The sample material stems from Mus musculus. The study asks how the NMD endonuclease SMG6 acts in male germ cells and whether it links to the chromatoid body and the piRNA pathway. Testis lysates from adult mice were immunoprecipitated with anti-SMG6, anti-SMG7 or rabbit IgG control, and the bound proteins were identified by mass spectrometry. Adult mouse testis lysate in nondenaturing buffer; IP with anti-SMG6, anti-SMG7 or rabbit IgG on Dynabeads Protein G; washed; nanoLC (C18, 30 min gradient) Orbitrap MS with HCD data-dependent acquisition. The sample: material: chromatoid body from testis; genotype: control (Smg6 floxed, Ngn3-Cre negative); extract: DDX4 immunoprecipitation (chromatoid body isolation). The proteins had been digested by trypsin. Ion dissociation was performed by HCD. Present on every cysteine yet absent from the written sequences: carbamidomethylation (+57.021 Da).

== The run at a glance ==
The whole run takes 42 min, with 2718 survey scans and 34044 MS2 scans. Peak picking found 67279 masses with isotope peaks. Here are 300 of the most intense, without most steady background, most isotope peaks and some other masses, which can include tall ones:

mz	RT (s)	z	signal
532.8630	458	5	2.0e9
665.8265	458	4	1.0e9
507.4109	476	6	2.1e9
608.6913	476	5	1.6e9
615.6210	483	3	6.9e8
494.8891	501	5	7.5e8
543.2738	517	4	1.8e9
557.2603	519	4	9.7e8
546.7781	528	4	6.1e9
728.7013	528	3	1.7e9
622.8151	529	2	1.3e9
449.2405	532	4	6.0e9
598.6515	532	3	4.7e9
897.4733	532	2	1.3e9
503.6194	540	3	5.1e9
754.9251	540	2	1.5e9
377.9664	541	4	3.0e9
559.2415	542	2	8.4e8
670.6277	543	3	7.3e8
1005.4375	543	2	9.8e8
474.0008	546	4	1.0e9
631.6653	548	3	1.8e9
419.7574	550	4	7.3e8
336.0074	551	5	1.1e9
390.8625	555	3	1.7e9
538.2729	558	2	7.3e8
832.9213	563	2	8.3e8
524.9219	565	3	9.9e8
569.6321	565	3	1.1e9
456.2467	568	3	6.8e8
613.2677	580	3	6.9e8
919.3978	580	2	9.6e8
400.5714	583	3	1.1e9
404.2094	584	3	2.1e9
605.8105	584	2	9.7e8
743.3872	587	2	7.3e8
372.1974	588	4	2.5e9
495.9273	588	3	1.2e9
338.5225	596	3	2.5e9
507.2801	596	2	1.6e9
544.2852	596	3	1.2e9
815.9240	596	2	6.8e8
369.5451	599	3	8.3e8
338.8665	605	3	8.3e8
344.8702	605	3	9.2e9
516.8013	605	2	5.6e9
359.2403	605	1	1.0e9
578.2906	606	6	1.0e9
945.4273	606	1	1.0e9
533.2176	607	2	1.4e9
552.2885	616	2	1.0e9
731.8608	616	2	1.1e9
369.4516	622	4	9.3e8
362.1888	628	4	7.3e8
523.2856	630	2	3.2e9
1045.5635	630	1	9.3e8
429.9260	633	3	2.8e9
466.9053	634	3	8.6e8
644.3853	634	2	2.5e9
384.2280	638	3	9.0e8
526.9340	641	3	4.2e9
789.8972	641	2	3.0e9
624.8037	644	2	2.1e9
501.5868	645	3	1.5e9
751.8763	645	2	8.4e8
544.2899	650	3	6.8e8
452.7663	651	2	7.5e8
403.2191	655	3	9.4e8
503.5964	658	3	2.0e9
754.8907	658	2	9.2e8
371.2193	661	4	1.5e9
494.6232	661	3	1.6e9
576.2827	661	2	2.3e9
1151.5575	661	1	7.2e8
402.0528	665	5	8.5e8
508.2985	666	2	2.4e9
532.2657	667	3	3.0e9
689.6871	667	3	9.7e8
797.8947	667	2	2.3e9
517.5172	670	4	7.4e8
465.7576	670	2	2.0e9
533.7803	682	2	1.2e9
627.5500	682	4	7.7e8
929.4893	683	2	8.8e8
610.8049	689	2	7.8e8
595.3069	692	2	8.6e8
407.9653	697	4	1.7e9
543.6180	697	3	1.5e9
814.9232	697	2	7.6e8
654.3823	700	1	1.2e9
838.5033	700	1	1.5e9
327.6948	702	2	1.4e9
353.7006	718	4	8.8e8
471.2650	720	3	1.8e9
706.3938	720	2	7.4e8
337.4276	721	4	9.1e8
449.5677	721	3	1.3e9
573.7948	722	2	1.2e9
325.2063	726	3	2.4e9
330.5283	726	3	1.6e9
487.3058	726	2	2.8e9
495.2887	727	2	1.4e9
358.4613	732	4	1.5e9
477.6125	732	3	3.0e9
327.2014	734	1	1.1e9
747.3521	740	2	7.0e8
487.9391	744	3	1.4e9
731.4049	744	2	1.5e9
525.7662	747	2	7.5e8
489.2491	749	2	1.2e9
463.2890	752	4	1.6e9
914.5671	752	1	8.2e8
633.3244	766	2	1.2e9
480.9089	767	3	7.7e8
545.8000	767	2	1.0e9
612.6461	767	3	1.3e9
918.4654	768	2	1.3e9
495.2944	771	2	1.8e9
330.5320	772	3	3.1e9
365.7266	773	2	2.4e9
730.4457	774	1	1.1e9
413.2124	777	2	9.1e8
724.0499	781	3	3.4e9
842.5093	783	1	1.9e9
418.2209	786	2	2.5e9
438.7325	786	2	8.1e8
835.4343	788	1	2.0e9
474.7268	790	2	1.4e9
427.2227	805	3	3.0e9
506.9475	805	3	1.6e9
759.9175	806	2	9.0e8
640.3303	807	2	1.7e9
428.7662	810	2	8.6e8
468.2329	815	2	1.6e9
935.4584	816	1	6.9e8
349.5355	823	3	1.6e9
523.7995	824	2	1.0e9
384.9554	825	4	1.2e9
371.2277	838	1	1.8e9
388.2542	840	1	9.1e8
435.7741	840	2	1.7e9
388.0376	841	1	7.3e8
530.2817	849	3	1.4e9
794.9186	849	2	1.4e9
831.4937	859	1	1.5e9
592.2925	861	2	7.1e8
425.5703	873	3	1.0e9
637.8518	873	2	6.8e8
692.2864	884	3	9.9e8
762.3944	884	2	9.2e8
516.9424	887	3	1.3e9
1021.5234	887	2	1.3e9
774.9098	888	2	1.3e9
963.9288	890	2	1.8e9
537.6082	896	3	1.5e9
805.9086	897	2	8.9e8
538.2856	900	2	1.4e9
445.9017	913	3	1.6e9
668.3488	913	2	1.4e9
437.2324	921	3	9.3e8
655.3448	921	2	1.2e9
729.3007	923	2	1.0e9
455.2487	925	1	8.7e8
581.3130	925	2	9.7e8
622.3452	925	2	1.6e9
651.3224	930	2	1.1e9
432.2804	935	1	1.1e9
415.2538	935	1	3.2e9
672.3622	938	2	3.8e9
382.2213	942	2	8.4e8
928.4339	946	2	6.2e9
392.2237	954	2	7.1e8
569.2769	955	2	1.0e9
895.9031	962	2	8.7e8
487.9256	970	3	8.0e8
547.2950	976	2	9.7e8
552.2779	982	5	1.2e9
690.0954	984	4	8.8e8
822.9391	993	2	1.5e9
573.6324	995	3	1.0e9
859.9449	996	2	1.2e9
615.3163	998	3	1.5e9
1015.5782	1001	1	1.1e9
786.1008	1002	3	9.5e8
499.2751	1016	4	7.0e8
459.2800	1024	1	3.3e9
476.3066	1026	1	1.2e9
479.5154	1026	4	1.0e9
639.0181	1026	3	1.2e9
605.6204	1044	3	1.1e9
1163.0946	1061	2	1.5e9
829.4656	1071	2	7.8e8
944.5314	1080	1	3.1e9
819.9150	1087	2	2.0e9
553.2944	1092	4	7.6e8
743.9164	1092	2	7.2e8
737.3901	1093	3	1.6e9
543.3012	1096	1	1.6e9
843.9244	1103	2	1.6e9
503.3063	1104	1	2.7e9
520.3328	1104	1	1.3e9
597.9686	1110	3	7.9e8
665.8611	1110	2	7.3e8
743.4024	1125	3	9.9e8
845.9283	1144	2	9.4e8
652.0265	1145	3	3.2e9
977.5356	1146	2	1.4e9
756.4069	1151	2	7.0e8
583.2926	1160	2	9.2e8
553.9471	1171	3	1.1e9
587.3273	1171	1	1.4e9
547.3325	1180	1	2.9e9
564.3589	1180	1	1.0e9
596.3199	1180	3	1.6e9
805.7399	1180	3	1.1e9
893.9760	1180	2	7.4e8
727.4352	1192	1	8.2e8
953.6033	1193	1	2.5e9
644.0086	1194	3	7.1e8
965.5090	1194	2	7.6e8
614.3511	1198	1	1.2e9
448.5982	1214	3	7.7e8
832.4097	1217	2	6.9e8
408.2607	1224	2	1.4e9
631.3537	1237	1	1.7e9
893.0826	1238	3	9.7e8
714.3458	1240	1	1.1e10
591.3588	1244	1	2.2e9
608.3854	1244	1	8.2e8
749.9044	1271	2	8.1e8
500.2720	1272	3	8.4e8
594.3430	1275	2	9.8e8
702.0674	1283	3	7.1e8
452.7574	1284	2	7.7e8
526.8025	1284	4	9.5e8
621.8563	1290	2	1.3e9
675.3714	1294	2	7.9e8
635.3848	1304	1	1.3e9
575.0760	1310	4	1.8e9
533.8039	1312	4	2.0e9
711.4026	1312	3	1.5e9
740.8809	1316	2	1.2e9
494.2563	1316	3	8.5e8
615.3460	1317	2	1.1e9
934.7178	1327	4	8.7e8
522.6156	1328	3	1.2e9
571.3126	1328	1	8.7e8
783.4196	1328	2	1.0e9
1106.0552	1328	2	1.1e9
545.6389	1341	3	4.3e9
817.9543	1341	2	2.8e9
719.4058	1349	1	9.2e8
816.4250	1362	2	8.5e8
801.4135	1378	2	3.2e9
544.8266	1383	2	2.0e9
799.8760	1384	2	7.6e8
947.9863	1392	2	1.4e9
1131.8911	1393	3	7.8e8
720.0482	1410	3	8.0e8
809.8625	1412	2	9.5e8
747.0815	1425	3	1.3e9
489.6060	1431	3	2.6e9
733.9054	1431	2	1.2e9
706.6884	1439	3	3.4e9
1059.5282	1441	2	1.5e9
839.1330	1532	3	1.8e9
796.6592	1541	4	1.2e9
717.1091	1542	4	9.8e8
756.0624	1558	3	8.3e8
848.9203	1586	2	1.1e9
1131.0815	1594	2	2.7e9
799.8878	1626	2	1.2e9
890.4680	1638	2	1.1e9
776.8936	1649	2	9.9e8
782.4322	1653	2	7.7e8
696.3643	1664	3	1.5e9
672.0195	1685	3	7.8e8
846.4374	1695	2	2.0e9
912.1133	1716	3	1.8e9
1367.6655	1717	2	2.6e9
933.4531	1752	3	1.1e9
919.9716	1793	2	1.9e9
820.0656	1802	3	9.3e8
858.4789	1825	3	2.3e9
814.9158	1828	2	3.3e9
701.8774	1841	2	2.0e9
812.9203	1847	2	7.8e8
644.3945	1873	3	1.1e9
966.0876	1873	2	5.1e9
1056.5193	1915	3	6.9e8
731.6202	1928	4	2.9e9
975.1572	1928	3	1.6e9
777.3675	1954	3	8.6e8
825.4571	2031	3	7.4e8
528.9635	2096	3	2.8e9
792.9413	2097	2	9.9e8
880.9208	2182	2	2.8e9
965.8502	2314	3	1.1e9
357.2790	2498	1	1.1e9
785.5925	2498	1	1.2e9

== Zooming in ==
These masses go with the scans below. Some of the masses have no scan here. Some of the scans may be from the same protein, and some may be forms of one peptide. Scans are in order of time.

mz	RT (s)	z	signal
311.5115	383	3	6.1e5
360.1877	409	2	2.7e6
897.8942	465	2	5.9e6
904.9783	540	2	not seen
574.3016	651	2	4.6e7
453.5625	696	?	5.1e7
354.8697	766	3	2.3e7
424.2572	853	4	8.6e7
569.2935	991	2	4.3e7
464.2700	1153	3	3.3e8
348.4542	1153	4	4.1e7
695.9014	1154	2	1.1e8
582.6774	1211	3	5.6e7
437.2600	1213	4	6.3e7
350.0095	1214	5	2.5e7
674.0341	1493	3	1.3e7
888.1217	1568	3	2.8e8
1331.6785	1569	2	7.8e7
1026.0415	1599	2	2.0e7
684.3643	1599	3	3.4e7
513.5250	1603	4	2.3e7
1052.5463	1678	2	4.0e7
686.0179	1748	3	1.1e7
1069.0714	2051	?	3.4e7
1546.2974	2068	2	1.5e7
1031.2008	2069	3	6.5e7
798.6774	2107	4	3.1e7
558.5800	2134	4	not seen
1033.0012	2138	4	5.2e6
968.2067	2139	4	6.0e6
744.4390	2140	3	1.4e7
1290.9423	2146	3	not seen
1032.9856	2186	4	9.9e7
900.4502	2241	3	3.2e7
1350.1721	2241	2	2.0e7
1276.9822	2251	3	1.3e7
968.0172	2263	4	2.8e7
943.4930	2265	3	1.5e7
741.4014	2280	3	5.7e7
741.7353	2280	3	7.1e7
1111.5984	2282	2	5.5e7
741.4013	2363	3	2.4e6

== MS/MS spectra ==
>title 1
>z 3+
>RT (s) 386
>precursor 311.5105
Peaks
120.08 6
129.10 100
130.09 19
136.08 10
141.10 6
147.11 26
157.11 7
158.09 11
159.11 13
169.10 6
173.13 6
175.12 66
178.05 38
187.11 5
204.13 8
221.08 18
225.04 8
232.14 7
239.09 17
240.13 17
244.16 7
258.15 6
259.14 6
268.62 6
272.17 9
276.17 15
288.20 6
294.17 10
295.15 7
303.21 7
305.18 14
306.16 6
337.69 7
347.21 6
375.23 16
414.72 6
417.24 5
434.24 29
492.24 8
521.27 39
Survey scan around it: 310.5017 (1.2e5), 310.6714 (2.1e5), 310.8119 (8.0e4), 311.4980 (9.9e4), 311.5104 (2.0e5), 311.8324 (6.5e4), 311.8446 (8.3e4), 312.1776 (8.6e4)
Explained peaks: 157.11 [y1-H2O]; 158.09 [y1-NH3]; 175.12 [y1]; 303.21 [y2]
Top hit: KLDDASKR (high)
From: Protein transport protein Sec31A (Sec31a, Q3UPL0)

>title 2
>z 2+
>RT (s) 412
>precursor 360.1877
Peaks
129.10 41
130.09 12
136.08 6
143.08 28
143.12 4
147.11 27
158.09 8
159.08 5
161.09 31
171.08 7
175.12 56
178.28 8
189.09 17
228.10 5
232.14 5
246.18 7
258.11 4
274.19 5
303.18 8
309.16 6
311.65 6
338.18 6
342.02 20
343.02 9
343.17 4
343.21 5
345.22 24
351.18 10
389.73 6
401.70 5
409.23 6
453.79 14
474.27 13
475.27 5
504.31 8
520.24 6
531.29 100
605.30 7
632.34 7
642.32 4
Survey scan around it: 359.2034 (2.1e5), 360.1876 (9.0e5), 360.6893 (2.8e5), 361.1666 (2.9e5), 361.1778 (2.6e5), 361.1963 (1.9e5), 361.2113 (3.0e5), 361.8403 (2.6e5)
Explained peaks: 158.09 [y1-NH3]; 159.08 [int(TG)]; 161.09 [a2]; 171.08 [b2-H2O]; 175.12 [y1]; 189.09 [b2]; 228.10 [b3-H2O]; 258.11 [int(GEA)]; 274.19 [y2]; 345.22 [y3]; 351.18 [parent-H2O^2+]; 474.27 [y4]; 531.29 [y5]; 632.34 [y6]
Top hit: STGEAVR (high)
From: T-complex protein 1 subunit alpha (Tcp1, P11983)

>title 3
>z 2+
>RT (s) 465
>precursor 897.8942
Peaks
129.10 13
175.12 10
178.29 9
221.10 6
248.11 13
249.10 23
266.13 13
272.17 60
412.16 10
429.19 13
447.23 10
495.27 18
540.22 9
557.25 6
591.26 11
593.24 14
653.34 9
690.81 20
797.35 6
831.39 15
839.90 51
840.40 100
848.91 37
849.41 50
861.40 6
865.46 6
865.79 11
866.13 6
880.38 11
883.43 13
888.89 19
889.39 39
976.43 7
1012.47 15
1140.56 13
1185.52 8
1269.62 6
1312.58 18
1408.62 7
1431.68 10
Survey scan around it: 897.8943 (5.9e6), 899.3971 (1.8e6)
Explained peaks: 175.12 [y1]; 248.11 [b2-H2O]; 249.10 [b2-NH3]; 266.13 [b2]; 272.17 [y2]; 412.16 [b3-NH3]; 429.19 [b3]; 495.27 [y5-H3PO4]; 540.22 [b4-NH3]; 557.25 [b4]; 593.24 [y5]; 653.34 [y7-H3PO4]; 797.35 [b6-NH3]; 848.91 [parent-H3PO4^2+]; 849.41 [parent-H3PO4^2+ isotope]; 883.43 [y9-H3PO4]; 888.89 [parent-H2O^2+]; 889.39 [parent-NH3^2+]; 1012.47 [y10-H3PO4]; 1140.56 [y11-H3PO4]; 1185.52 [b10-NH3]; 1431.68 [y13-H3PO4]
Top hit: QHYQKETESAPGS[+79.9663]PR (very high)
From: La-related protein 1 (Larp1, Q6ZQ58)

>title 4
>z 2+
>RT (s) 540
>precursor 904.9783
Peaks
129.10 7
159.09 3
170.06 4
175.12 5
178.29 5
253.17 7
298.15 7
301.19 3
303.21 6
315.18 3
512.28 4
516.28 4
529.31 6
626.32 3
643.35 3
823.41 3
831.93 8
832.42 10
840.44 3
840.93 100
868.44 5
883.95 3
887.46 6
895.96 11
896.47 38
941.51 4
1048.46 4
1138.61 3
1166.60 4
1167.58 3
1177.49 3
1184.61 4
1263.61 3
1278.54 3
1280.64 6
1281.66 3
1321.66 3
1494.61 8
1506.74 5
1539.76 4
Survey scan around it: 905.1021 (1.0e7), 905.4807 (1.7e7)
Explained peaks: 129.10 [y1-H2O]; 253.17 [b2-NH3]; 303.21 [y2]; 512.28 [y4-NH3]; 529.31 [y4]; 626.32 [y5-NH3]; 643.35 [y5]; 823.41 [b14-NH3^2+]; 831.93 [b14^2+]; 832.42 [b14^2+ isotope]; 840.44 [a7]; 868.44 [b7]; 895.96 [parent-H2O^2+]; 896.47 [parent-NH3^2+]; 941.51 [y8]; 1138.61 [a10]; 1166.60 [b10]; 1167.58 [y10-NH3]; 1184.61 [y10]; 1263.61 [b11-NH3]; 1280.64 [b11]; 1321.66 [y11]; 1506.74 [b13]; 1539.76 [y13]
Top hit: LRAFHNEAQVNPERK (very high)
From: T-complex protein 1 subunit alpha (Tcp1, P11983)

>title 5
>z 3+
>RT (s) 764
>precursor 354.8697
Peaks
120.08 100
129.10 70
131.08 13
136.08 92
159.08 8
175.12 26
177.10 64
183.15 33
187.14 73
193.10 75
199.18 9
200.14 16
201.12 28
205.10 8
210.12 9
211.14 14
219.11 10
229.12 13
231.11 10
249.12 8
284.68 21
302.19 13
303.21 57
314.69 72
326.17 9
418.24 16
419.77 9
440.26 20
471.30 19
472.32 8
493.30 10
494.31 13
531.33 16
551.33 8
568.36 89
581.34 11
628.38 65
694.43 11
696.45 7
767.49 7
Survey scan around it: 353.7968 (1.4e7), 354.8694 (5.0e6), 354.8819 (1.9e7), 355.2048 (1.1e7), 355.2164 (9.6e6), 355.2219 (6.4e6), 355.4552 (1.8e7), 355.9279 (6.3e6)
Explained peaks: 136.08 [imm. Y]; 175.12 [y1]; 193.10 [a2]; 303.21 [y2]; 314.69 [y5^2+]; 326.17 [int(PID)]; 418.24 [y3]; 531.33 [y4]; 628.38 [y5]
Top hit: GYTIPIDKR (low) / GYTIPLDKR (low)
From: SNW domain-containing protein 1 (Snw1, Q9CSN1)

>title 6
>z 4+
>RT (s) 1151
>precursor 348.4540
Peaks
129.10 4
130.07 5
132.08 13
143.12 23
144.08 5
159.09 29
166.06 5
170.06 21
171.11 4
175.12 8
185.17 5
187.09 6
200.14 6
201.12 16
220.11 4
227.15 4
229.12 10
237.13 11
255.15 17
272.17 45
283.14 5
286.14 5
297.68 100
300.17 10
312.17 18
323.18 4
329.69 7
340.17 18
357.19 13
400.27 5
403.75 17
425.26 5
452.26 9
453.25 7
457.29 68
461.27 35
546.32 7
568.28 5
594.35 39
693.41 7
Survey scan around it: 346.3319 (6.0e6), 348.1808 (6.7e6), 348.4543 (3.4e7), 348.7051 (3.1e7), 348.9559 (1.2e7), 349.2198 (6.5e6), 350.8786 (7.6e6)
Explained peaks: 143.12 [int(IG-CO)]; 159.09 [imm. W]; 171.11 [int(IG)]; 175.12 [y1]; 201.12 [int(LD-CO)]; 229.12 [int(LD)]; 237.13 [int(VH)]; 255.15 [y2-NH3]; 272.17 [y2]; 286.14 [int(GLD)]; 297.68 [y5^2+]; 300.17 [b2]; 323.18 [int(HGK)]; 357.19 [b3]; 400.27 [y3]; 403.75 [y7^2+]; 452.26 [b4-H2O]; 457.29 [y4]; 461.27 [y8^2+]; 546.32 [y10^2+]; 594.35 [y5]; 693.41 [y6]
Top hit: WIGLDLVHGKPR (very high)
From: T-complex protein 1 subunit alpha (Tcp1, P11983)

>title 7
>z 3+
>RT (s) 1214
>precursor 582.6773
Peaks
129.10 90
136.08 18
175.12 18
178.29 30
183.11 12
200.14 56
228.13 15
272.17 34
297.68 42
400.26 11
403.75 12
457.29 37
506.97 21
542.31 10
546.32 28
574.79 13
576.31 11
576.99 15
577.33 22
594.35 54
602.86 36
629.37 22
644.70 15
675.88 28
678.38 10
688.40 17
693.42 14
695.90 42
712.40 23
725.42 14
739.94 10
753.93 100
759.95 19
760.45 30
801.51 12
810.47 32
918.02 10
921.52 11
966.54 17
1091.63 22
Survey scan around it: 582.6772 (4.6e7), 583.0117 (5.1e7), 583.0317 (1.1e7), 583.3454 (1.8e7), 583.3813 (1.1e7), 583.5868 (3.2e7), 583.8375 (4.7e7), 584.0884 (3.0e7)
Compared with scan 6, the neutral mass is about 355.22 Da heavier. Shared peaks include scan 6's y1, y2, y4, y5, y5^2+, y6, y7^2+ and y10^2+.
Explained peaks: 175.12 [y1]; 200.14 [a2]; 228.13 [b2]; 272.17 [y2]; 297.68 [y5^2+]; 403.75 [y7^2+]; 457.29 [y4]; 506.97 [y13^3+]; 542.31 [b4]; 546.32 [y10^2+]; 594.35 [y5]; 602.86 [y11^2+]; 693.42 [y6]; 695.90 [y12^2+]; 759.95 [y13^2+]; 760.45 [y13^2+ isotope]; 921.52 [y8]; 1091.63 [y10]
Top hit: NLKWIGLDLVHGKPR (very high)
From: T-complex protein 1 subunit alpha (Tcp1, P11983)

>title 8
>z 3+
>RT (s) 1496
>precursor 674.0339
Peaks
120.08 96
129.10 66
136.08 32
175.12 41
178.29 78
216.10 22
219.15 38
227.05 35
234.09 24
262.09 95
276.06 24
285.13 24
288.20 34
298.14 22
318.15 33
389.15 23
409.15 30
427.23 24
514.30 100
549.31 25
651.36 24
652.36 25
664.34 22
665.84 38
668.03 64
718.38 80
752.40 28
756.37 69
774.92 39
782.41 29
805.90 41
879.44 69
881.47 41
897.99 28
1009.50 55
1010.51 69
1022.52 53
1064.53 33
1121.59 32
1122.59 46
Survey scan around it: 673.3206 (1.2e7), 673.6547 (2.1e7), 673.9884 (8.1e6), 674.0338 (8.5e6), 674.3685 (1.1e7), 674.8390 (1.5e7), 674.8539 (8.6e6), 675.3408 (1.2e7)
Explained peaks: 120.08 [imm. F]; 175.12 [y1]; 549.31 [y4]; 664.34 [y5]; 668.03 [parent-H2O^3+]; 718.38 [y12^2+]; 774.92 [y13^2+]; 782.41 [b7-H2O]; 897.99 [y15^2+]; 1022.52 [y8]; 1121.59 [y9]
Top hit: QPVFISQVVTEKDFLNR (very high)
From: Protein transport protein Sec31A (Sec31a, Q3UPL0)
Likely interfering peptide: TCFVDCLIEQTHPEIR, 3+, precursor 673.32. Ions: 262.09 [b2]; 288.20 [y2]; 409.15 [b3]; 514.30 [y4]; 651.36 [y5]; 752.40 [y6]; 1009.50 [y8]; 1122.59 [y9]

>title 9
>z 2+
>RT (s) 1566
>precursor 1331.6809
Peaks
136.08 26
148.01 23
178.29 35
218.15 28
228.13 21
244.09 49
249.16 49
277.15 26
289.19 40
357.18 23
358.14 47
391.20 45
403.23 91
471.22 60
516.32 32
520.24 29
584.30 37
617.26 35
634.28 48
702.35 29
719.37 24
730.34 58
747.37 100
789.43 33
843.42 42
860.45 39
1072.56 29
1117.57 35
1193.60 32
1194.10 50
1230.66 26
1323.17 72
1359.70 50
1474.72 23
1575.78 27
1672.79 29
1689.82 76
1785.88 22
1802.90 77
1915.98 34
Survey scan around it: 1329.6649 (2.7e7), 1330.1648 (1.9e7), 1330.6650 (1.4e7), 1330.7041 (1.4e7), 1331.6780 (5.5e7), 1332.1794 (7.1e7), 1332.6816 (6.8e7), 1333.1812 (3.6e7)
Explained peaks: 136.08 [imm. Y]; 218.15 [y2]; 228.13 [int(IN)]; 244.09 [int(NE)]; 249.16 [a2]; 277.15 [b2]; 289.19 [y3]; 357.18 [int(INE)]; 358.14 [int(NEN)]; 391.20 [b3]; 403.23 [y4]; 471.22 [int(INEN)]; 516.32 [y5]; 520.24 [b4]; 617.26 [b5-NH3]; 634.28 [b5]; 719.37 [a6]; 730.34 [b6-NH3]; 747.37 [b6]; 789.43 [y7]; 843.42 [b7-NH3]; 860.45 [b7]; 1117.57 [y10]; 1193.60 [y21^2+]; 1194.10 [y21^2+ isotope]; 1230.66 [y11]; 1323.17 [parent-NH3^2+]; 1359.70 [y12]; 1474.72 [y13]; 1575.78 [y14]; 1672.79 [y15-NH3]; 1689.82 [y15]; 1785.88 [y16-NH3]; 1802.90 [y16]; 1915.98 [y17]
Top hit: YINENLIINTDELGRDCLINAAK (very high)
From: T-complex protein 1 subunit alpha (Tcp1, P11983)

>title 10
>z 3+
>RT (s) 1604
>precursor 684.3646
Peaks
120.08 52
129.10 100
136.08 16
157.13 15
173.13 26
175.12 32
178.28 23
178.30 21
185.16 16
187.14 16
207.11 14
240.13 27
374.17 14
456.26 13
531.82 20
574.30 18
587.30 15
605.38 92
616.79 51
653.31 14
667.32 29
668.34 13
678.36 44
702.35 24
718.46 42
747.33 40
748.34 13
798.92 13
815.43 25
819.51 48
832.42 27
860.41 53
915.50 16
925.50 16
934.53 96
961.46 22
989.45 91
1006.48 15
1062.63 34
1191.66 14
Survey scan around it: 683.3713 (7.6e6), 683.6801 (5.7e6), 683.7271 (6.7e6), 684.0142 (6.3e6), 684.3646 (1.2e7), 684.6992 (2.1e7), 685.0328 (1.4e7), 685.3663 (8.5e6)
Explained peaks: 120.08 [imm. F]; 157.13 [a2]; 175.12 [y1]; 374.17 [b6^2+]; 456.26 [b4]; 531.82 [y9^2+]; 587.30 [b5]; 605.38 [y5]; 616.79 [b10^2+]; 667.32 [b11^2+]; 678.36 [parent-H2O^3+]; 718.46 [y6]; 747.33 [b6]; 819.51 [y7]; 832.42 [a7]; 860.41 [b7]; 934.53 [y8]; 961.46 [a8]; 989.45 [b8]; 1062.63 [y9]; 1191.66 [y10]
Top hit: AIRDMCLEKDTLGLFLR (very high)
From: U5 small nuclear ribonucleoprotein 200 kDa helicase (Snrnp200, Q6P4T2)

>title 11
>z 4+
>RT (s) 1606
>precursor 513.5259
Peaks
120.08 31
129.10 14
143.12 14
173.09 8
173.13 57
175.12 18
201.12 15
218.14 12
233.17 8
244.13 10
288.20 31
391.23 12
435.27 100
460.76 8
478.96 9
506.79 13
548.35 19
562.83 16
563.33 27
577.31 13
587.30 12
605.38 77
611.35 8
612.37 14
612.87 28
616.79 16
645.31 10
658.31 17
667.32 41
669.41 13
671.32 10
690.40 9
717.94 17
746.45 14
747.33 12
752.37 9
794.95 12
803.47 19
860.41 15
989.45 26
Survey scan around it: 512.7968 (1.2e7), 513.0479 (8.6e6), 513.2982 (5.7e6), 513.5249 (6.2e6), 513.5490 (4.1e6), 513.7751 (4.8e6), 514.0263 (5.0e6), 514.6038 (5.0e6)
Same neutral mass as scan 10, at another charge and at about the same time. Recurring here: scan 10's b5, b6, b7, b8, b10^2+, b11^2+, y1 and y5.
Explained peaks: 120.08 [imm. F]; 175.12 [y1]; 218.14 [y3^2+]; 244.13 [int(KD)]; 288.20 [y2]; 435.27 [y3]; 548.35 [y4]; 587.30 [b5]; 605.38 [y5]; 616.79 [b10^2+]; 658.31 [b11-H2O^2+]; 667.32 [b11^2+]; 747.33 [b6]; 752.37 [b13^2+]; 860.41 [b7]; 989.45 [b8]
Top hit: AIRDMCLEKDTLGLFLR (very high)
From: U5 small nuclear ribonucleoprotein 200 kDa helicase (Snrnp200, Q6P4T2)

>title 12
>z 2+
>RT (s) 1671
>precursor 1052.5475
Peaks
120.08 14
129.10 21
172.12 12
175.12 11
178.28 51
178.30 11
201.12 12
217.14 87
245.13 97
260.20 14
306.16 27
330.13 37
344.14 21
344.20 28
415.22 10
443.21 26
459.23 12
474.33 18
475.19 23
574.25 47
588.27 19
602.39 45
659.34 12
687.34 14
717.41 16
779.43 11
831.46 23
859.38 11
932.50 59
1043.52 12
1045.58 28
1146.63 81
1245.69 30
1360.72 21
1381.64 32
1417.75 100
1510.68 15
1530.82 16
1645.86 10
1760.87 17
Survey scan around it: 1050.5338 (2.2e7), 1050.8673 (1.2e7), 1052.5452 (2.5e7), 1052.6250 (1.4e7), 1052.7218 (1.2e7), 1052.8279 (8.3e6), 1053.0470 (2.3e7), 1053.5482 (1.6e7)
Explained peaks: 129.10 [y1-H2O]; 201.12 [int(VT)]; 217.14 [a2]; 245.13 [b2]; 260.20 [y2]; 330.13 [int(VDD)]; 344.14 [int(DDI)]; 344.20 [b3]; 443.21 [int(LVDD)]; 459.23 [b4]; 474.33 [y4]; 574.25 [b5]; 602.39 [y6]; 659.34 [a6]; 687.34 [b6]; 717.41 [y7]; 831.46 [y8]; 859.38 [b8]; 932.50 [y9]; 1045.58 [y10]; 1146.63 [y11]; 1245.69 [y12]; 1360.72 [y13]; 1417.75 [y14]; 1530.82 [y15]; 1645.86 [y16]; 1760.87 [y17]
Top hit: MLVDDIGDVTITNDGATILK (very high)
From: T-complex protein 1 subunit alpha (Tcp1, P11983)

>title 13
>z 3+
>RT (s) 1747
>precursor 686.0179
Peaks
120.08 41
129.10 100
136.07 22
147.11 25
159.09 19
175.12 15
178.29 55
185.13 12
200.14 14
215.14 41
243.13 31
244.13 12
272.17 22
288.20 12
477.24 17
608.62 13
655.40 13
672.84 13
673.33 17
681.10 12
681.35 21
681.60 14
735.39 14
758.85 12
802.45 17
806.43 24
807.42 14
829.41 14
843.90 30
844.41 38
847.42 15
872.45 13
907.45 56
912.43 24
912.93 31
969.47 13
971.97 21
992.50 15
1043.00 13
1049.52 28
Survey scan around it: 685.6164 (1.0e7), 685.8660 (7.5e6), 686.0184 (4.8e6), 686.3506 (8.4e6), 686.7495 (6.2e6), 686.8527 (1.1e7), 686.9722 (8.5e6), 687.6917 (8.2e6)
Explained peaks: 120.08 [imm. F]; 129.10 [y1-H2O]; 147.11 [y1]; 159.09 [imm. W]; 215.14 [a2]; 243.13 [b2]; 907.45 [y15^2+]; 971.97 [y16^2+]
Top hit: IEASQTEFEKNVWSFLK (low)
From: Protein transport protein Sec31A (Sec31a, Q3UPL0), if the peptide is right

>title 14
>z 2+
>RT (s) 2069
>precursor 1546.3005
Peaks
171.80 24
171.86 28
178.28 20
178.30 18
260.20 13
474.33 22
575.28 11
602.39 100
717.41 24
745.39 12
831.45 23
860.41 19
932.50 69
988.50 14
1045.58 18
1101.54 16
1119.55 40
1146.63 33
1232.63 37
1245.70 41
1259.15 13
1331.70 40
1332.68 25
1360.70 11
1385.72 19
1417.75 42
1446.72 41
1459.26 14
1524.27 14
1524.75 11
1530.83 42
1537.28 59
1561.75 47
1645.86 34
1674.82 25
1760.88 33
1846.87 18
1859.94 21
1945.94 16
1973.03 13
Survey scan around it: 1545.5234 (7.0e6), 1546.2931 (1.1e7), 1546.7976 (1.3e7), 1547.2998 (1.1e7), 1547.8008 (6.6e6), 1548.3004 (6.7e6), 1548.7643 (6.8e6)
Relative to scan 12, this peptide measures about 987.51 Da heavier. The peaks in common include scan 12's y9, y10, y11, y12, y14, y15, y16 and y17. Moved by the same mass: scan 12's b2 to 1232.63 (b12 here), b3 to 1331.70 (b13 here), b4 to 1446.72 (b14 here), b5 to 1561.75 (b15 here), b6 to 1674.82 (b16 here).
Explained peaks: 260.20 [y2]; 474.33 [y4]; 575.28 [b6]; 602.39 [y6]; 717.41 [y7]; 745.39 [b8]; 831.45 [y8]; 860.41 [b9]; 932.50 [y9]; 988.50 [b10]; 1045.58 [y10]; 1101.54 [b11-H2O]; 1119.55 [b11]; 1146.63 [y11]; 1232.63 [b12]; 1245.70 [y12]; 1259.15 [y24^2+]; 1331.70 [b13]; 1385.72 [y27^2+]; 1417.75 [y14]; 1446.72 [b14]; 1459.26 [y28^2+]; 1530.83 [y15]; 1537.28 [parent-H2O^2+]; 1561.75 [b15]; 1645.86 [y16]; 1674.82 [b16]; 1760.88 [y17]; 1846.87 [b18]; 1859.94 [y18]; 1945.94 [b19]; 1973.03 [y19]
Top hit: SSFGPVGLDKMLVDDIGDVTITNDGATILK (very high)
From: T-complex protein 1 subunit alpha (Tcp1, P11983)

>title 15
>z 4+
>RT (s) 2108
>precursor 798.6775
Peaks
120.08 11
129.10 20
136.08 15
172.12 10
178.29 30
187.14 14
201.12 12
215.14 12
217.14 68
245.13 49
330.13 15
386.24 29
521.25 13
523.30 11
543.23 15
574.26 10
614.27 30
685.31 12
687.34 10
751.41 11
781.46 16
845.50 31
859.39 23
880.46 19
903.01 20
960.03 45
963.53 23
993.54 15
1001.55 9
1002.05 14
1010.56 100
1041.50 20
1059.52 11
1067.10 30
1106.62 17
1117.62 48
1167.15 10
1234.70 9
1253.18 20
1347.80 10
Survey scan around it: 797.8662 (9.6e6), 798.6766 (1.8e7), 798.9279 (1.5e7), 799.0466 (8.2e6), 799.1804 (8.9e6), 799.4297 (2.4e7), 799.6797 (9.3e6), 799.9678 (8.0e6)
Compared with scan 12, this peptide measures about 1087.60 Da heavier. Shared peaks include that scan's b2, b5, b6 and b8. Moved by the same mass: that scan's y2 to 1347.80 (y12 here).
Explained peaks: 129.10 [y1-H2O]; 187.14 [int(TI-CO)]; 201.12 [y2-NH3]; 215.14 [int(TI)]; 217.14 [a2]; 245.13 [b2]; 330.13 [int(VDD)]; 386.24 [y4]; 523.30 [y5]; 574.26 [b5]; 687.34 [b6]; 751.41 [y7]; 781.46 [y14^2+]; 845.50 [y16^2+]; 859.39 [b8]; 880.46 [y8]; 903.01 [y17^2+]; 960.03 [y18^2+]; 993.54 [y9]; 1001.55 [y19-H2O^2+]; 1002.05 [y19-NH3^2+]; 1010.56 [y19^2+]; 1041.50 [b10-H2O]; 1059.52 [b10]; 1067.10 [y20^2+]; 1106.62 [y10]; 1117.62 [y21^2+]; 1167.15 [y22^2+]; 1234.70 [y11]; 1253.18 [y24^2+]; 1347.80 [y12]
Top hit: MLVDDIGDVTITNDGATILKLLEVEHPAAK (very high)
From: T-complex protein 1 subunit alpha (Tcp1, P11983)

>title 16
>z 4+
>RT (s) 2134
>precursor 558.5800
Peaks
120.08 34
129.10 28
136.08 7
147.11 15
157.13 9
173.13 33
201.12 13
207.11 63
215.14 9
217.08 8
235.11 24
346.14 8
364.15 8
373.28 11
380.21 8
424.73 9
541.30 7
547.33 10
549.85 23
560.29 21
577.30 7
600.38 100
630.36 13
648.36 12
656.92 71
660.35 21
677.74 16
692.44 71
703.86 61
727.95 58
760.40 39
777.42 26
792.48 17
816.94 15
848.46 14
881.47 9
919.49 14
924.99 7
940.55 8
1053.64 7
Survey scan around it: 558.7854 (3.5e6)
Explained peaks: 120.08 [imm. F]; 129.10 [y1-H2O]; 147.11 [y1]; 173.13 [a2]; 201.12 [b2]; 215.14 [int(IT)]; 373.28 [y3]; 380.21 [b7-H2O^2+]; 424.73 [b8^2+]; 547.33 [b5]; 549.85 [y9^2+]; 600.38 [y10^2+]; 630.36 [b6-H2O]; 656.92 [y11^2+]; 677.74 [y18^3+]; 692.44 [y12^2+]; 727.95 [y13^2+]; 777.42 [b7]; 792.48 [y14^2+]; 848.46 [b8]; 919.49 [b9]
Top hit: SLKFATEAAITILRIDDLIK (very high)
From: T-complex protein 1 subunit alpha (Tcp1, P11983)

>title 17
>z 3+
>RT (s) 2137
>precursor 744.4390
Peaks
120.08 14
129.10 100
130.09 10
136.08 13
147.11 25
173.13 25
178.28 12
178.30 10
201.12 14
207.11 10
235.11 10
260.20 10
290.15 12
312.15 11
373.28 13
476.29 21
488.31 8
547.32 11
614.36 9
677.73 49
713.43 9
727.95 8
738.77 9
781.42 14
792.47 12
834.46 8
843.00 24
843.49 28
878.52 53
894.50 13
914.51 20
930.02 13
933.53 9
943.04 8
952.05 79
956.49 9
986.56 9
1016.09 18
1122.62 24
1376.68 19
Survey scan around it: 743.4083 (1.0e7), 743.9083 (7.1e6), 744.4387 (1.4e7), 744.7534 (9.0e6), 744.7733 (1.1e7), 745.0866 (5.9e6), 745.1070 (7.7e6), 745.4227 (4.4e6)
Same neutral mass as scan 16, in a different charge state and at about the same time. The peaks in common include scan 16's b2, b5, y1, y3, y13^2+, y14^2+ and y18^3+.
Explained peaks: 120.08 [imm. F]; 129.10 [y1-H2O]; 130.09 [y1-NH3]; 147.11 [y1]; 173.13 [a2]; 201.12 [b2]; 260.20 [y2]; 373.28 [y3]; 476.29 [b4]; 488.31 [y4]; 547.32 [b5]; 677.73 [y18^3+]; 727.95 [y13^2+]; 738.77 [parent-NH3^3+]; 792.47 [y14^2+]; 843.00 [y15^2+]; 843.49 [y15^2+ isotope]; 878.52 [y16^2+]; 930.02 [b17^2+]; 943.04 [y17-H2O^2+]; 952.05 [y17^2+]; 986.56 [b18^2+]; 1016.09 [y18^2+]
Top hit: SLKFATEAAITILRIDDLIK (very high)
From: T-complex protein 1 subunit alpha (Tcp1, P11983)

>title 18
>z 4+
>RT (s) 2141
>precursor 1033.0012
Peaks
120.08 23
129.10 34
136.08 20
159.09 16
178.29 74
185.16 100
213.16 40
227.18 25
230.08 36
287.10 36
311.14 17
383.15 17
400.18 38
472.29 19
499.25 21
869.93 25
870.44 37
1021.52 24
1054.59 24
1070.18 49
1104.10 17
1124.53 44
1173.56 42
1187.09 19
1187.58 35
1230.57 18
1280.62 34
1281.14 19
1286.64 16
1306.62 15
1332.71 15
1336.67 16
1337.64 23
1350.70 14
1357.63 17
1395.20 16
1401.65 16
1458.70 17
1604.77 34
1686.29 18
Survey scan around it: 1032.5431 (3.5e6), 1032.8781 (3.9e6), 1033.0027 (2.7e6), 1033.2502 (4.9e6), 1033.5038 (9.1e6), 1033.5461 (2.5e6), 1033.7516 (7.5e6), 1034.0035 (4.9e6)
Explained peaks: 120.08 [imm. F]; 129.10 [y1-H2O]; 136.08 [imm. Y]; 159.09 [imm. W]; 185.16 [a2]; 213.16 [b2]; 287.10 [int(NDG)]; 400.18 [int(INDG)]; 499.25 [b5]; 869.93 [y14^2+]; 870.44 [y14^2+ isotope]; 1021.52 [y8]; 1187.09 [y19^2+]; 1336.67 [y21^2+]
Top hit: VINDGLFYYEQDLWTEKFEPEYSQIKQEVENFK (low)
From: La-related protein 1 (Larp1, Q6ZQ58), if the peptide is right

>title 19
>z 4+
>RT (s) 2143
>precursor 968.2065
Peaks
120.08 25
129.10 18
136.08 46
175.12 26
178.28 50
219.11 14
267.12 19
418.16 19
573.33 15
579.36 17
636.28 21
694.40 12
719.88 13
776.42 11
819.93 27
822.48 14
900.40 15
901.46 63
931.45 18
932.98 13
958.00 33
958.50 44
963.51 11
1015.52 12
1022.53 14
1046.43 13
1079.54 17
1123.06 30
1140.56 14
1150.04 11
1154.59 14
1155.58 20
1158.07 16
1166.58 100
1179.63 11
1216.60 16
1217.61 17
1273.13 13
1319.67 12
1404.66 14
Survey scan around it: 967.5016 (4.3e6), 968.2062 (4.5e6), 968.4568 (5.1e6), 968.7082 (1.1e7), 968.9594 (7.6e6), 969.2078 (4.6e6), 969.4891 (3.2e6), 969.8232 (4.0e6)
Explained peaks: 120.08 [imm. F]; 136.08 [imm. Y]; 175.12 [y1]; 267.12 [a2]; 418.16 [int(SSNE)]; 579.36 [y4]; 636.28 [b5]; 694.40 [y5]; 776.42 [y12^2+]; 819.93 [y13^2+]; 822.48 [y6]; 900.40 [b7]; 901.46 [y14^2+]; 958.00 [y15^2+]; 958.50 [y15^2+ isotope]; 1022.53 [y16^2+]; 1046.43 [b8-NH3]; 1079.54 [y17^2+]; 1123.06 [y18^2+]; 1158.07 [y19-NH3^2+]; 1166.58 [y19^2+]; 1273.13 [y21^2+]
Top hit: YMNNITYYFDNVSSNEIYSMDQELLKDYIKR (very high)
From: La-related protein 1 (Larp1, Q6ZQ58)

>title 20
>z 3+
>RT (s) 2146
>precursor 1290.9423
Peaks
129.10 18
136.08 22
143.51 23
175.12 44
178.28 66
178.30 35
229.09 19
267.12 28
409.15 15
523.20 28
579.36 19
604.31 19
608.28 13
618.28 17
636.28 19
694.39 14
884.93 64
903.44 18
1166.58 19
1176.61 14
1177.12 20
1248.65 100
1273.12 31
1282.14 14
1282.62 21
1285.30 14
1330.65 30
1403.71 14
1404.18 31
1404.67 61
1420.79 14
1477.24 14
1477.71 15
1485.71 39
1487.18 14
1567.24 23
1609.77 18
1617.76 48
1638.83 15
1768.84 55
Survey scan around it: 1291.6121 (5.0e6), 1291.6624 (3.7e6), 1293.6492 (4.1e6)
Explained peaks: 136.08 [imm. Y]; 175.12 [y1]; 267.12 [a2]; 409.15 [b3]; 523.20 [b4]; 579.36 [y4]; 608.28 [a5]; 636.28 [b5]; 694.39 [y5]; 1166.58 [y19^2+]; 1273.12 [y21^2+]; 1330.65 [y22^2+]; 1404.18 [y23^2+]; 1404.67 [y23^2+ isotope]; 1485.71 [y24^2+]; 1567.24 [y25^2+]; 1617.76 [y26^2+]
Top hit: YMNNITYYFDNVSSNEIYSMDQELLKDYIKR isolated at M+1 (high)
From: La-related protein 1 (Larp1, Q6ZQ58)

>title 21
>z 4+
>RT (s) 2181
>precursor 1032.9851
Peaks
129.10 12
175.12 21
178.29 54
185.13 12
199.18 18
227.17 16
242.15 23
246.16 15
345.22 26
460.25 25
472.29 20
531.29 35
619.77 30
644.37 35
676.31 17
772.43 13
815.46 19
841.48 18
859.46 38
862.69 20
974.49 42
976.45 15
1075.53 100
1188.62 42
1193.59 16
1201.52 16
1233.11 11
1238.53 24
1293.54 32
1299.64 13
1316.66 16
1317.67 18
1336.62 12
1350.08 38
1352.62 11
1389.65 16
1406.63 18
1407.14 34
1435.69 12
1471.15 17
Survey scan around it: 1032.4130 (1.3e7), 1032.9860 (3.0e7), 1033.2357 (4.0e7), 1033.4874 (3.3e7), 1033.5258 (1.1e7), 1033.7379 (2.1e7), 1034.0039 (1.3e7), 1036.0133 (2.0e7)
Explained peaks: 175.12 [y1]; 185.13 [int(AL)]; 199.18 [int(LL-CO)]; 227.17 [int(LL)]; 242.15 [int(LQ)]; 246.16 [y2]; 345.22 [y3]; 460.25 [y4]; 531.29 [y5]; 619.77 [b11^2+]; 644.37 [y6]; 676.31 [b12^2+]; 772.43 [y7]; 859.46 [y8]; 862.69 [b22^3+]; 974.49 [y9]; 1075.53 [y10]; 1188.62 [y11]; 1193.59 [y21^2+]; 1238.53 [b11]; 1293.54 [b22^2+]; 1299.64 [y12-NH3]; 1350.08 [b23^2+]; 1406.63 [b24^2+]; 1407.14 [b24^2+ isotope]
Top hit: CTDKGVESVFDIMEMEDEERNALLQLTDSQIADVAR isolated at M+1 (high) / CTDKGVESVFDIMEMEDEERNALLQ[+0.9840]LTDSQIADVAR (very low)
From: U5 small nuclear ribonucleoprotein 200 kDa helicase (Snrnp200, Q6P4T2)

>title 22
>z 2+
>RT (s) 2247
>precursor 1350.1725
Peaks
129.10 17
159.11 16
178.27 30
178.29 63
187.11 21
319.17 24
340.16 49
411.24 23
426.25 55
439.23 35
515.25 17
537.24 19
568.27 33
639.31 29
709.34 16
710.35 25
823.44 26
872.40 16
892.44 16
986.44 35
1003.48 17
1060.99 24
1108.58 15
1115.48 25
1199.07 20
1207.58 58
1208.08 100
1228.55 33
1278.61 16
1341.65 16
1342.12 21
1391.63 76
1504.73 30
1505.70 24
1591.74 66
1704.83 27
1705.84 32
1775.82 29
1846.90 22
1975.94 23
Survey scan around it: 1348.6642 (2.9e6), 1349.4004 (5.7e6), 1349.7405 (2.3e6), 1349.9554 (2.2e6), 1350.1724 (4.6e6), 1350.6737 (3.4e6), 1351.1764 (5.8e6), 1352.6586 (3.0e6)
Explained peaks: 159.11 [a2]; 187.11 [b2]; 319.17 [y3]; 340.16 [int(PGGGA)]; 439.23 [int(PGGGAV)]; 537.24 [y5]; 709.34 [y7]; 872.40 [y8]; 986.44 [y9]; 1115.48 [y10]; 1199.07 [y24-NH3^2+]; 1207.58 [y24^2+]; 1208.08 [y24^2+ isotope]; 1228.55 [y11]; 1341.65 [parent-NH3^2+]; 1391.63 [y12]; 1504.73 [y13]; 1591.74 [y14]; 1704.83 [y15]; 1705.84 [y15 isotope]; 1846.90 [y17]; 1975.94 [y18]
Top hit: SVVPGGGAVEAALSIYLENYATSMGSR (very high)
From: T-complex protein 1 subunit alpha (Tcp1, P11983)

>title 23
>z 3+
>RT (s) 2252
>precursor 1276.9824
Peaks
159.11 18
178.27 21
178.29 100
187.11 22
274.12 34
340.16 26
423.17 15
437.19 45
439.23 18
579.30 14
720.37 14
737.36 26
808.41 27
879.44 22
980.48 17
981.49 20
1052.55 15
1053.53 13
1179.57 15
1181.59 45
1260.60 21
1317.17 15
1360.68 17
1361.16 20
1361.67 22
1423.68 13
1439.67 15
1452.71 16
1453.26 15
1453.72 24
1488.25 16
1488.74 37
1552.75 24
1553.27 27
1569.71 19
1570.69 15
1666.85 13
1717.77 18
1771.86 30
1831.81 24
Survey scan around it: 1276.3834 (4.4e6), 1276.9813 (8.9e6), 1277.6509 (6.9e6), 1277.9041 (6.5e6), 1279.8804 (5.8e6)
Explained peaks: 159.11 [a2]; 187.11 [b2]; 340.16 [int(PGGGA)]; 1181.59 [y34^3+]; 1260.60 [y22^2+]; 1317.17 [y23^2+]; 1360.68 [y24^2+]; 1452.71 [y26^2+]; 1488.25 [y27^2+]; 1488.74 [y27^2+ isotope]; 1552.75 [y28^2+]; 1553.27 [b31-NH3^2+]; 1771.86 [y34^2+]
Top hit: SVVPGGGAVEAALSIYLENYATSMGSREQLAIAEFAR isolated at M+1 (low)
From: T-complex protein 1 subunit alpha (Tcp1, P11983), if the peptide is right

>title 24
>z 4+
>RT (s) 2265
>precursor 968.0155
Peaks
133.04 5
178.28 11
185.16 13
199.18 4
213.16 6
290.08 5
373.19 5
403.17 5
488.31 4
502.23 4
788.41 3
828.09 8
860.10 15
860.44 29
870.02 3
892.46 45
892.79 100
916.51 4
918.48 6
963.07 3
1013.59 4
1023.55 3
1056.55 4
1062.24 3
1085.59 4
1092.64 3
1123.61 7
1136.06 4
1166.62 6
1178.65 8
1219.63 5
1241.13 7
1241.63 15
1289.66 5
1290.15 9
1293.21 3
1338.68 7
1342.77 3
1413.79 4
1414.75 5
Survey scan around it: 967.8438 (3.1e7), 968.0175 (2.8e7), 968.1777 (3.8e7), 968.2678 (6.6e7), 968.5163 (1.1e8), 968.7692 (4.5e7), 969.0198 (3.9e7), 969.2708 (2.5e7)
Explained peaks: 133.04 [imm. C(cam)]; 185.16 [a2]; 213.16 [b2]; 373.19 [b3]; 403.17 [int(LCE)]; 488.31 [y4]; 502.23 [b4]; 788.41 [y7]; 870.02 [y16^2+]; 916.51 [y8]; 963.07 [y18^2+]; 1013.59 [y19^2+]; 1023.55 [y29^3+]; 1085.59 [y31^3+]; 1092.64 [y21^2+]; 1178.65 [y23^2+]; 1219.63 [y34^3+]; 1342.77 [y12]; 1413.79 [y13]
Top hit: VLCELADLQDKEVGDGTTSVVIIAAELLKNADELVK (high)
From: T-complex protein 1 subunit alpha (Tcp1, P11983)

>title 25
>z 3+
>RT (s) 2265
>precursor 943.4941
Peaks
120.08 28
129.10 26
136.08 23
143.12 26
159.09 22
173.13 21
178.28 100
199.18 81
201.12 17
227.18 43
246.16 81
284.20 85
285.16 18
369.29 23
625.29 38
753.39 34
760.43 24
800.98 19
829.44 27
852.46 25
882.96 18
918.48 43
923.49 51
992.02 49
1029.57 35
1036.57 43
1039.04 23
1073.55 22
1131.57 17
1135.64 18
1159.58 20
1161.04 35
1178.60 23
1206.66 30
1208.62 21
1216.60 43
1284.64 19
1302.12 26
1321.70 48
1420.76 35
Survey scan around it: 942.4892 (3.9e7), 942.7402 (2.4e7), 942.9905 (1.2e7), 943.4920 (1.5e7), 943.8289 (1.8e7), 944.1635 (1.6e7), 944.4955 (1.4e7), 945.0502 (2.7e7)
Explained peaks: 120.08 [imm. F]; 136.08 [imm. Y]; 199.18 [a2]; 227.18 [b2]; 246.16 [y2]; 284.20 [b3]; 625.29 [y5]; 753.39 [y6]; 760.43 [y14^2+]; 852.46 [y7]; 882.96 [y16^2+]; 918.48 [y17^2+]; 923.49 [y8]; 992.02 [y18^2+]; 1036.57 [y9]; 1073.55 [y19^2+]; 1135.64 [y10]; 1159.58 [y21^2+]; 1178.60 [b11]; 1206.66 [y11]; 1216.60 [y22^2+]; 1321.70 [y12]; 1420.76 [y13]
Top hit: IIGINGDYFANMVVDAVLAVKYTDAR (very high)
From: T-complex protein 1 subunit alpha (Tcp1, P11983)

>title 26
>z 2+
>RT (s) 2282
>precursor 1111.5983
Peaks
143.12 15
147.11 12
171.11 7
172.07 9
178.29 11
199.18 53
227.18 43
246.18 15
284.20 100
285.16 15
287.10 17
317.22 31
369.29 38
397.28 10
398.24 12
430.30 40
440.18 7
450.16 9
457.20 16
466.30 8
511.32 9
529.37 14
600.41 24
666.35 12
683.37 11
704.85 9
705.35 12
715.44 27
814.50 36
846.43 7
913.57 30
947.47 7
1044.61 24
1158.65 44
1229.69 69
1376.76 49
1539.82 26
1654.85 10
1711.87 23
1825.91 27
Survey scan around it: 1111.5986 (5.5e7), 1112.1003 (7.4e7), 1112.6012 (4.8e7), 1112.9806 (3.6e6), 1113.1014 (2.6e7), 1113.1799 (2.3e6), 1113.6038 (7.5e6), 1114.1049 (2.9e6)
Against scan 25, this peptide measures about 606.28 Da lighter. The peaks in common include scan 25's b2 and b3. Shifted by that mass: scan 25's y6 to 147.11 (y1 here), y7 to 246.18 (y2 here), y8 to 317.22 (y3 here).
Explained peaks: 143.12 [int(IG-CO)]; 147.11 [y1]; 171.11 [int(IG)]; 172.07 [int(NG)]; 199.18 [a2]; 227.18 [b2]; 246.18 [y2]; 284.20 [b3]; 285.16 [int(GIN)]; 287.10 [int(NGD)]; 317.22 [y3]; 369.29 [a4]; 397.28 [b4]; 398.24 [int(IGIN)]; 430.30 [y4]; 450.16 [int(NGDY)]; 511.32 [b5]; 529.37 [y5]; 600.41 [y6]; 666.35 [b7-NH3]; 683.37 [b7]; 715.44 [y7]; 814.50 [y8]; 846.43 [b8]; 913.57 [y9]; 1044.61 [y10]; 1158.65 [y11]; 1229.69 [y12]; 1376.76 [y13]; 1539.82 [y14]; 1654.85 [y15]; 1711.87 [y16]; 1825.91 [y17]
Top hit: IIGINGDYFANMVVDAVLAVK (very high)
From: T-complex protein 1 subunit alpha (Tcp1, P11983)

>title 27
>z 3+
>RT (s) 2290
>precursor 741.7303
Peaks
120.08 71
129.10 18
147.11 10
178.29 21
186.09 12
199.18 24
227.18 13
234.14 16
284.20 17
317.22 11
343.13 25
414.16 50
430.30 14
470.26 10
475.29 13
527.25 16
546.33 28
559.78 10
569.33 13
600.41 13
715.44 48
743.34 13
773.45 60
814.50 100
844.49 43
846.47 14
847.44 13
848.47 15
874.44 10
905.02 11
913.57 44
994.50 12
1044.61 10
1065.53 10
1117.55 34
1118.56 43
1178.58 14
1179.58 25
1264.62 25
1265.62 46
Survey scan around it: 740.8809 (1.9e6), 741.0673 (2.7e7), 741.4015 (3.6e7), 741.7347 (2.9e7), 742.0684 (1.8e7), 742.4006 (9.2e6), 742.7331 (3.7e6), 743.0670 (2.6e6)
Compared with scan 26, the neutral mass is about 0.99 Da heavier. The peaks in common include scan 26's y1, y3, y4, y6, y7, y8, y9 and y10.
Explained peaks: 120.08 [imm. F]; 129.10 [y1-H2O]; 147.11 [y1]; 186.09 [int(AN)]; 199.18 [a2]; 227.18 [b2]; 284.20 [b3]; 317.22 [y3]; 430.30 [y4]; 569.33 [b6]; 600.41 [y6]; 715.44 [y7]; 814.50 [y8]; 847.44 [y16-H2O^2+]; 913.57 [y9]; 994.50 [b9]; 1044.61 [y10]; 1065.53 [b10]; 1179.58 [b11]
Top hit: IIGIN[+0.9840]GDYFANMVVDAVLAVK (high)
From: T-complex protein 1 subunit alpha (Tcp1, P11983)

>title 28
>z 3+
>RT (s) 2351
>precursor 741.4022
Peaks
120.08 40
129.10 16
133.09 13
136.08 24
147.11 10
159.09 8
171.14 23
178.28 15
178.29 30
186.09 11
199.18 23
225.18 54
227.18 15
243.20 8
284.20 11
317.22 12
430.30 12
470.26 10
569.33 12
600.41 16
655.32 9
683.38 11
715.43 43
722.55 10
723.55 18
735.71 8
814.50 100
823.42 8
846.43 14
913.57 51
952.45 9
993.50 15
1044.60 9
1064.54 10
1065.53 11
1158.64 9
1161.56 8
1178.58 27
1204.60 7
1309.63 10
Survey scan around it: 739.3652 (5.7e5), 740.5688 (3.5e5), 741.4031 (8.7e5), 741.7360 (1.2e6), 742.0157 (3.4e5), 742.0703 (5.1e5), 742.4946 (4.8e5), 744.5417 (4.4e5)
Same neutral mass as scan 26, at another charge. Shared peaks include that scan's y1, y3, y4, y6, y7, y8, y9 and y10.
Explained peaks: 120.08 [imm. F]; 129.10 [y1-H2O]; 136.08 [imm. Y]; 147.11 [y1]; 186.09 [int(AN)]; 199.18 [a2]; 227.18 [b2]; 284.20 [b3]; 317.22 [y3]; 430.30 [y4]; 600.41 [y6]; 683.38 [b7]; 715.43 [y7]; 814.50 [y8]; 846.43 [b8]; 913.57 [y9]; 993.50 [b9]; 1044.60 [y10]; 1064.54 [b10]; 1161.56 [b11-NH3]; 1178.58 [b11]; 1309.63 [b12]
Top hit: IIGINGDYFANMVVDAVLAVK (very high)
From: T-complex protein 1 subunit alpha (Tcp1, P11983)

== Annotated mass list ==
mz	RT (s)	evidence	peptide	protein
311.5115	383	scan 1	KLDDASKR	Sec31a
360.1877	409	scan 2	STGEAVR	Tcp1
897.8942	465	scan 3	QHYQKETESAPGS[+79.9663]PR	Larp1
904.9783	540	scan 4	LRAFHNEAQVNPERK	Tcp1
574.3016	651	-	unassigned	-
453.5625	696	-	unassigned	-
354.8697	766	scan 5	GYTIPIDKR (I or L uncertain)	Snw1
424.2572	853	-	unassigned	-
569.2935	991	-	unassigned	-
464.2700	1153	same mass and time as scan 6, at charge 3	WIGLDLVHGKPR	Tcp1
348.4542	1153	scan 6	WIGLDLVHGKPR	Tcp1
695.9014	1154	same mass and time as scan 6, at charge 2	WIGLDLVHGKPR	Tcp1
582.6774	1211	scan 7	NLKWIGLDLVHGKPR	Tcp1
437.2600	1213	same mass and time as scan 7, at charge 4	NLKWIGLDLVHGKPR	Tcp1
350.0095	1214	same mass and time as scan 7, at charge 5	NLKWIGLDLVHGKPR	Tcp1
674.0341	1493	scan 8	QPVFISQVVTEKDFLNR	Sec31a
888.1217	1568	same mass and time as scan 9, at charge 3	YINENLIINTDELGRDCLINAAK	Tcp1
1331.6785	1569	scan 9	YINENLIINTDELGRDCLINAAK	Tcp1
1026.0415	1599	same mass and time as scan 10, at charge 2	AIRDMCLEKDTLGLFLR	Snrnp200
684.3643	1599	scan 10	AIRDMCLEKDTLGLFLR	Snrnp200
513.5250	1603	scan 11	AIRDMCLEKDTLGLFLR	Snrnp200
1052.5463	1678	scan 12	MLVDDIGDVTITNDGATILK	Tcp1
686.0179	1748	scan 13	IEASQTEFEKNVWSFLK (uncertain)	Sec31a, if the peptide is right
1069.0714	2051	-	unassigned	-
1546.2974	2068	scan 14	SSFGPVGLDKMLVDDIGDVTITNDGATILK	Tcp1
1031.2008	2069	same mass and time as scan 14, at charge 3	SSFGPVGLDKMLVDDIGDVTITNDGATILK	Tcp1
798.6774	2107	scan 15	MLVDDIGDVTITNDGATILKLLEVEHPAAK	Tcp1
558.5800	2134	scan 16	SLKFATEAAITILRIDDLIK	Tcp1
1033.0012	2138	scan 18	VINDGLFYYEQDLWTEKFEPEYSQIKQEVENFK (uncertain)	Larp1, if the peptide is right
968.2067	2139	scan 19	YMNNITYYFDNVSSNEIYSMDQELLKDYIKR	Larp1
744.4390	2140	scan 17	SLKFATEAAITILRIDDLIK	Tcp1
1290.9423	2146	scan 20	YMNNITYYFDNVSSNEIYSMDQELLKDYIKR isolated at M+1	Larp1
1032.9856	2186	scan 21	CTDKGVESVFDIMEMEDEERNALLQLTDSQIADVAR isolated at M+1	Snrnp200
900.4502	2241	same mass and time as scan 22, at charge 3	SVVPGGGAVEAALSIYLENYATSMGSR	Tcp1
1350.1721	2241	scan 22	SVVPGGGAVEAALSIYLENYATSMGSR	Tcp1
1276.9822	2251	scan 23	SVVPGGGAVEAALSIYLENYATSMGSREQLAIAEFAR isolated at M+1 (uncertain)	Tcp1, if the peptide is right
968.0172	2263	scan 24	VLCELADLQDKEVGDGTTSVVIIAAELLKNADELVK	Tcp1
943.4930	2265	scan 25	IIGINGDYFANMVVDAVLAVKYTDAR	Tcp1
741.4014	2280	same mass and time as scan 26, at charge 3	IIGINGDYFANMVVDAVLAVK	Tcp1
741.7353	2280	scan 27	IIGIN[+0.9840]GDYFANMVVDAVLAVK	Tcp1
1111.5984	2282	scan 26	IIGINGDYFANMVVDAVLAVK	Tcp1
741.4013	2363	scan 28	IIGINGDYFANMVVDAVLAVK	Tcp1

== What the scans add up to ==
- Scans 1 and 8: 2 peptides of Protein transport protein Sec31A (Sec31a, Q3UPL0). These scans cover residues 424-440 and 1152-1159 of its 1230 residues. Scan 13 may belong here too.
- Scans 2, 4, 6, 7, 9, 12, 14, 15, 16, 17, 22, 24, 25, 26, 27 and 28: 13 peptides of T-complex protein 1 subunit alpha (Tcp1, P11983). These scans cover residues 12-18, 34-109, 131-153, 160-185, 407-433, 467-496 and 513-532 of its 556 residues. Scan 23 may belong here too.
- Scans 3, 19 and 20: 2 peptides of La-related protein 1 (Larp1, Q6ZQ58). These scans cover residues 354-384 and 486-500 of its 1072 residues. Scan 18 may belong here too.
- Scans 10, 11 and 21: 2 peptides of U5 small nuclear ribonucleoprotein 200 kDa helicase (Snrnp200, Q6P4T2). These scans cover residues 737-753 and 1974-2009 of its 2136 residues.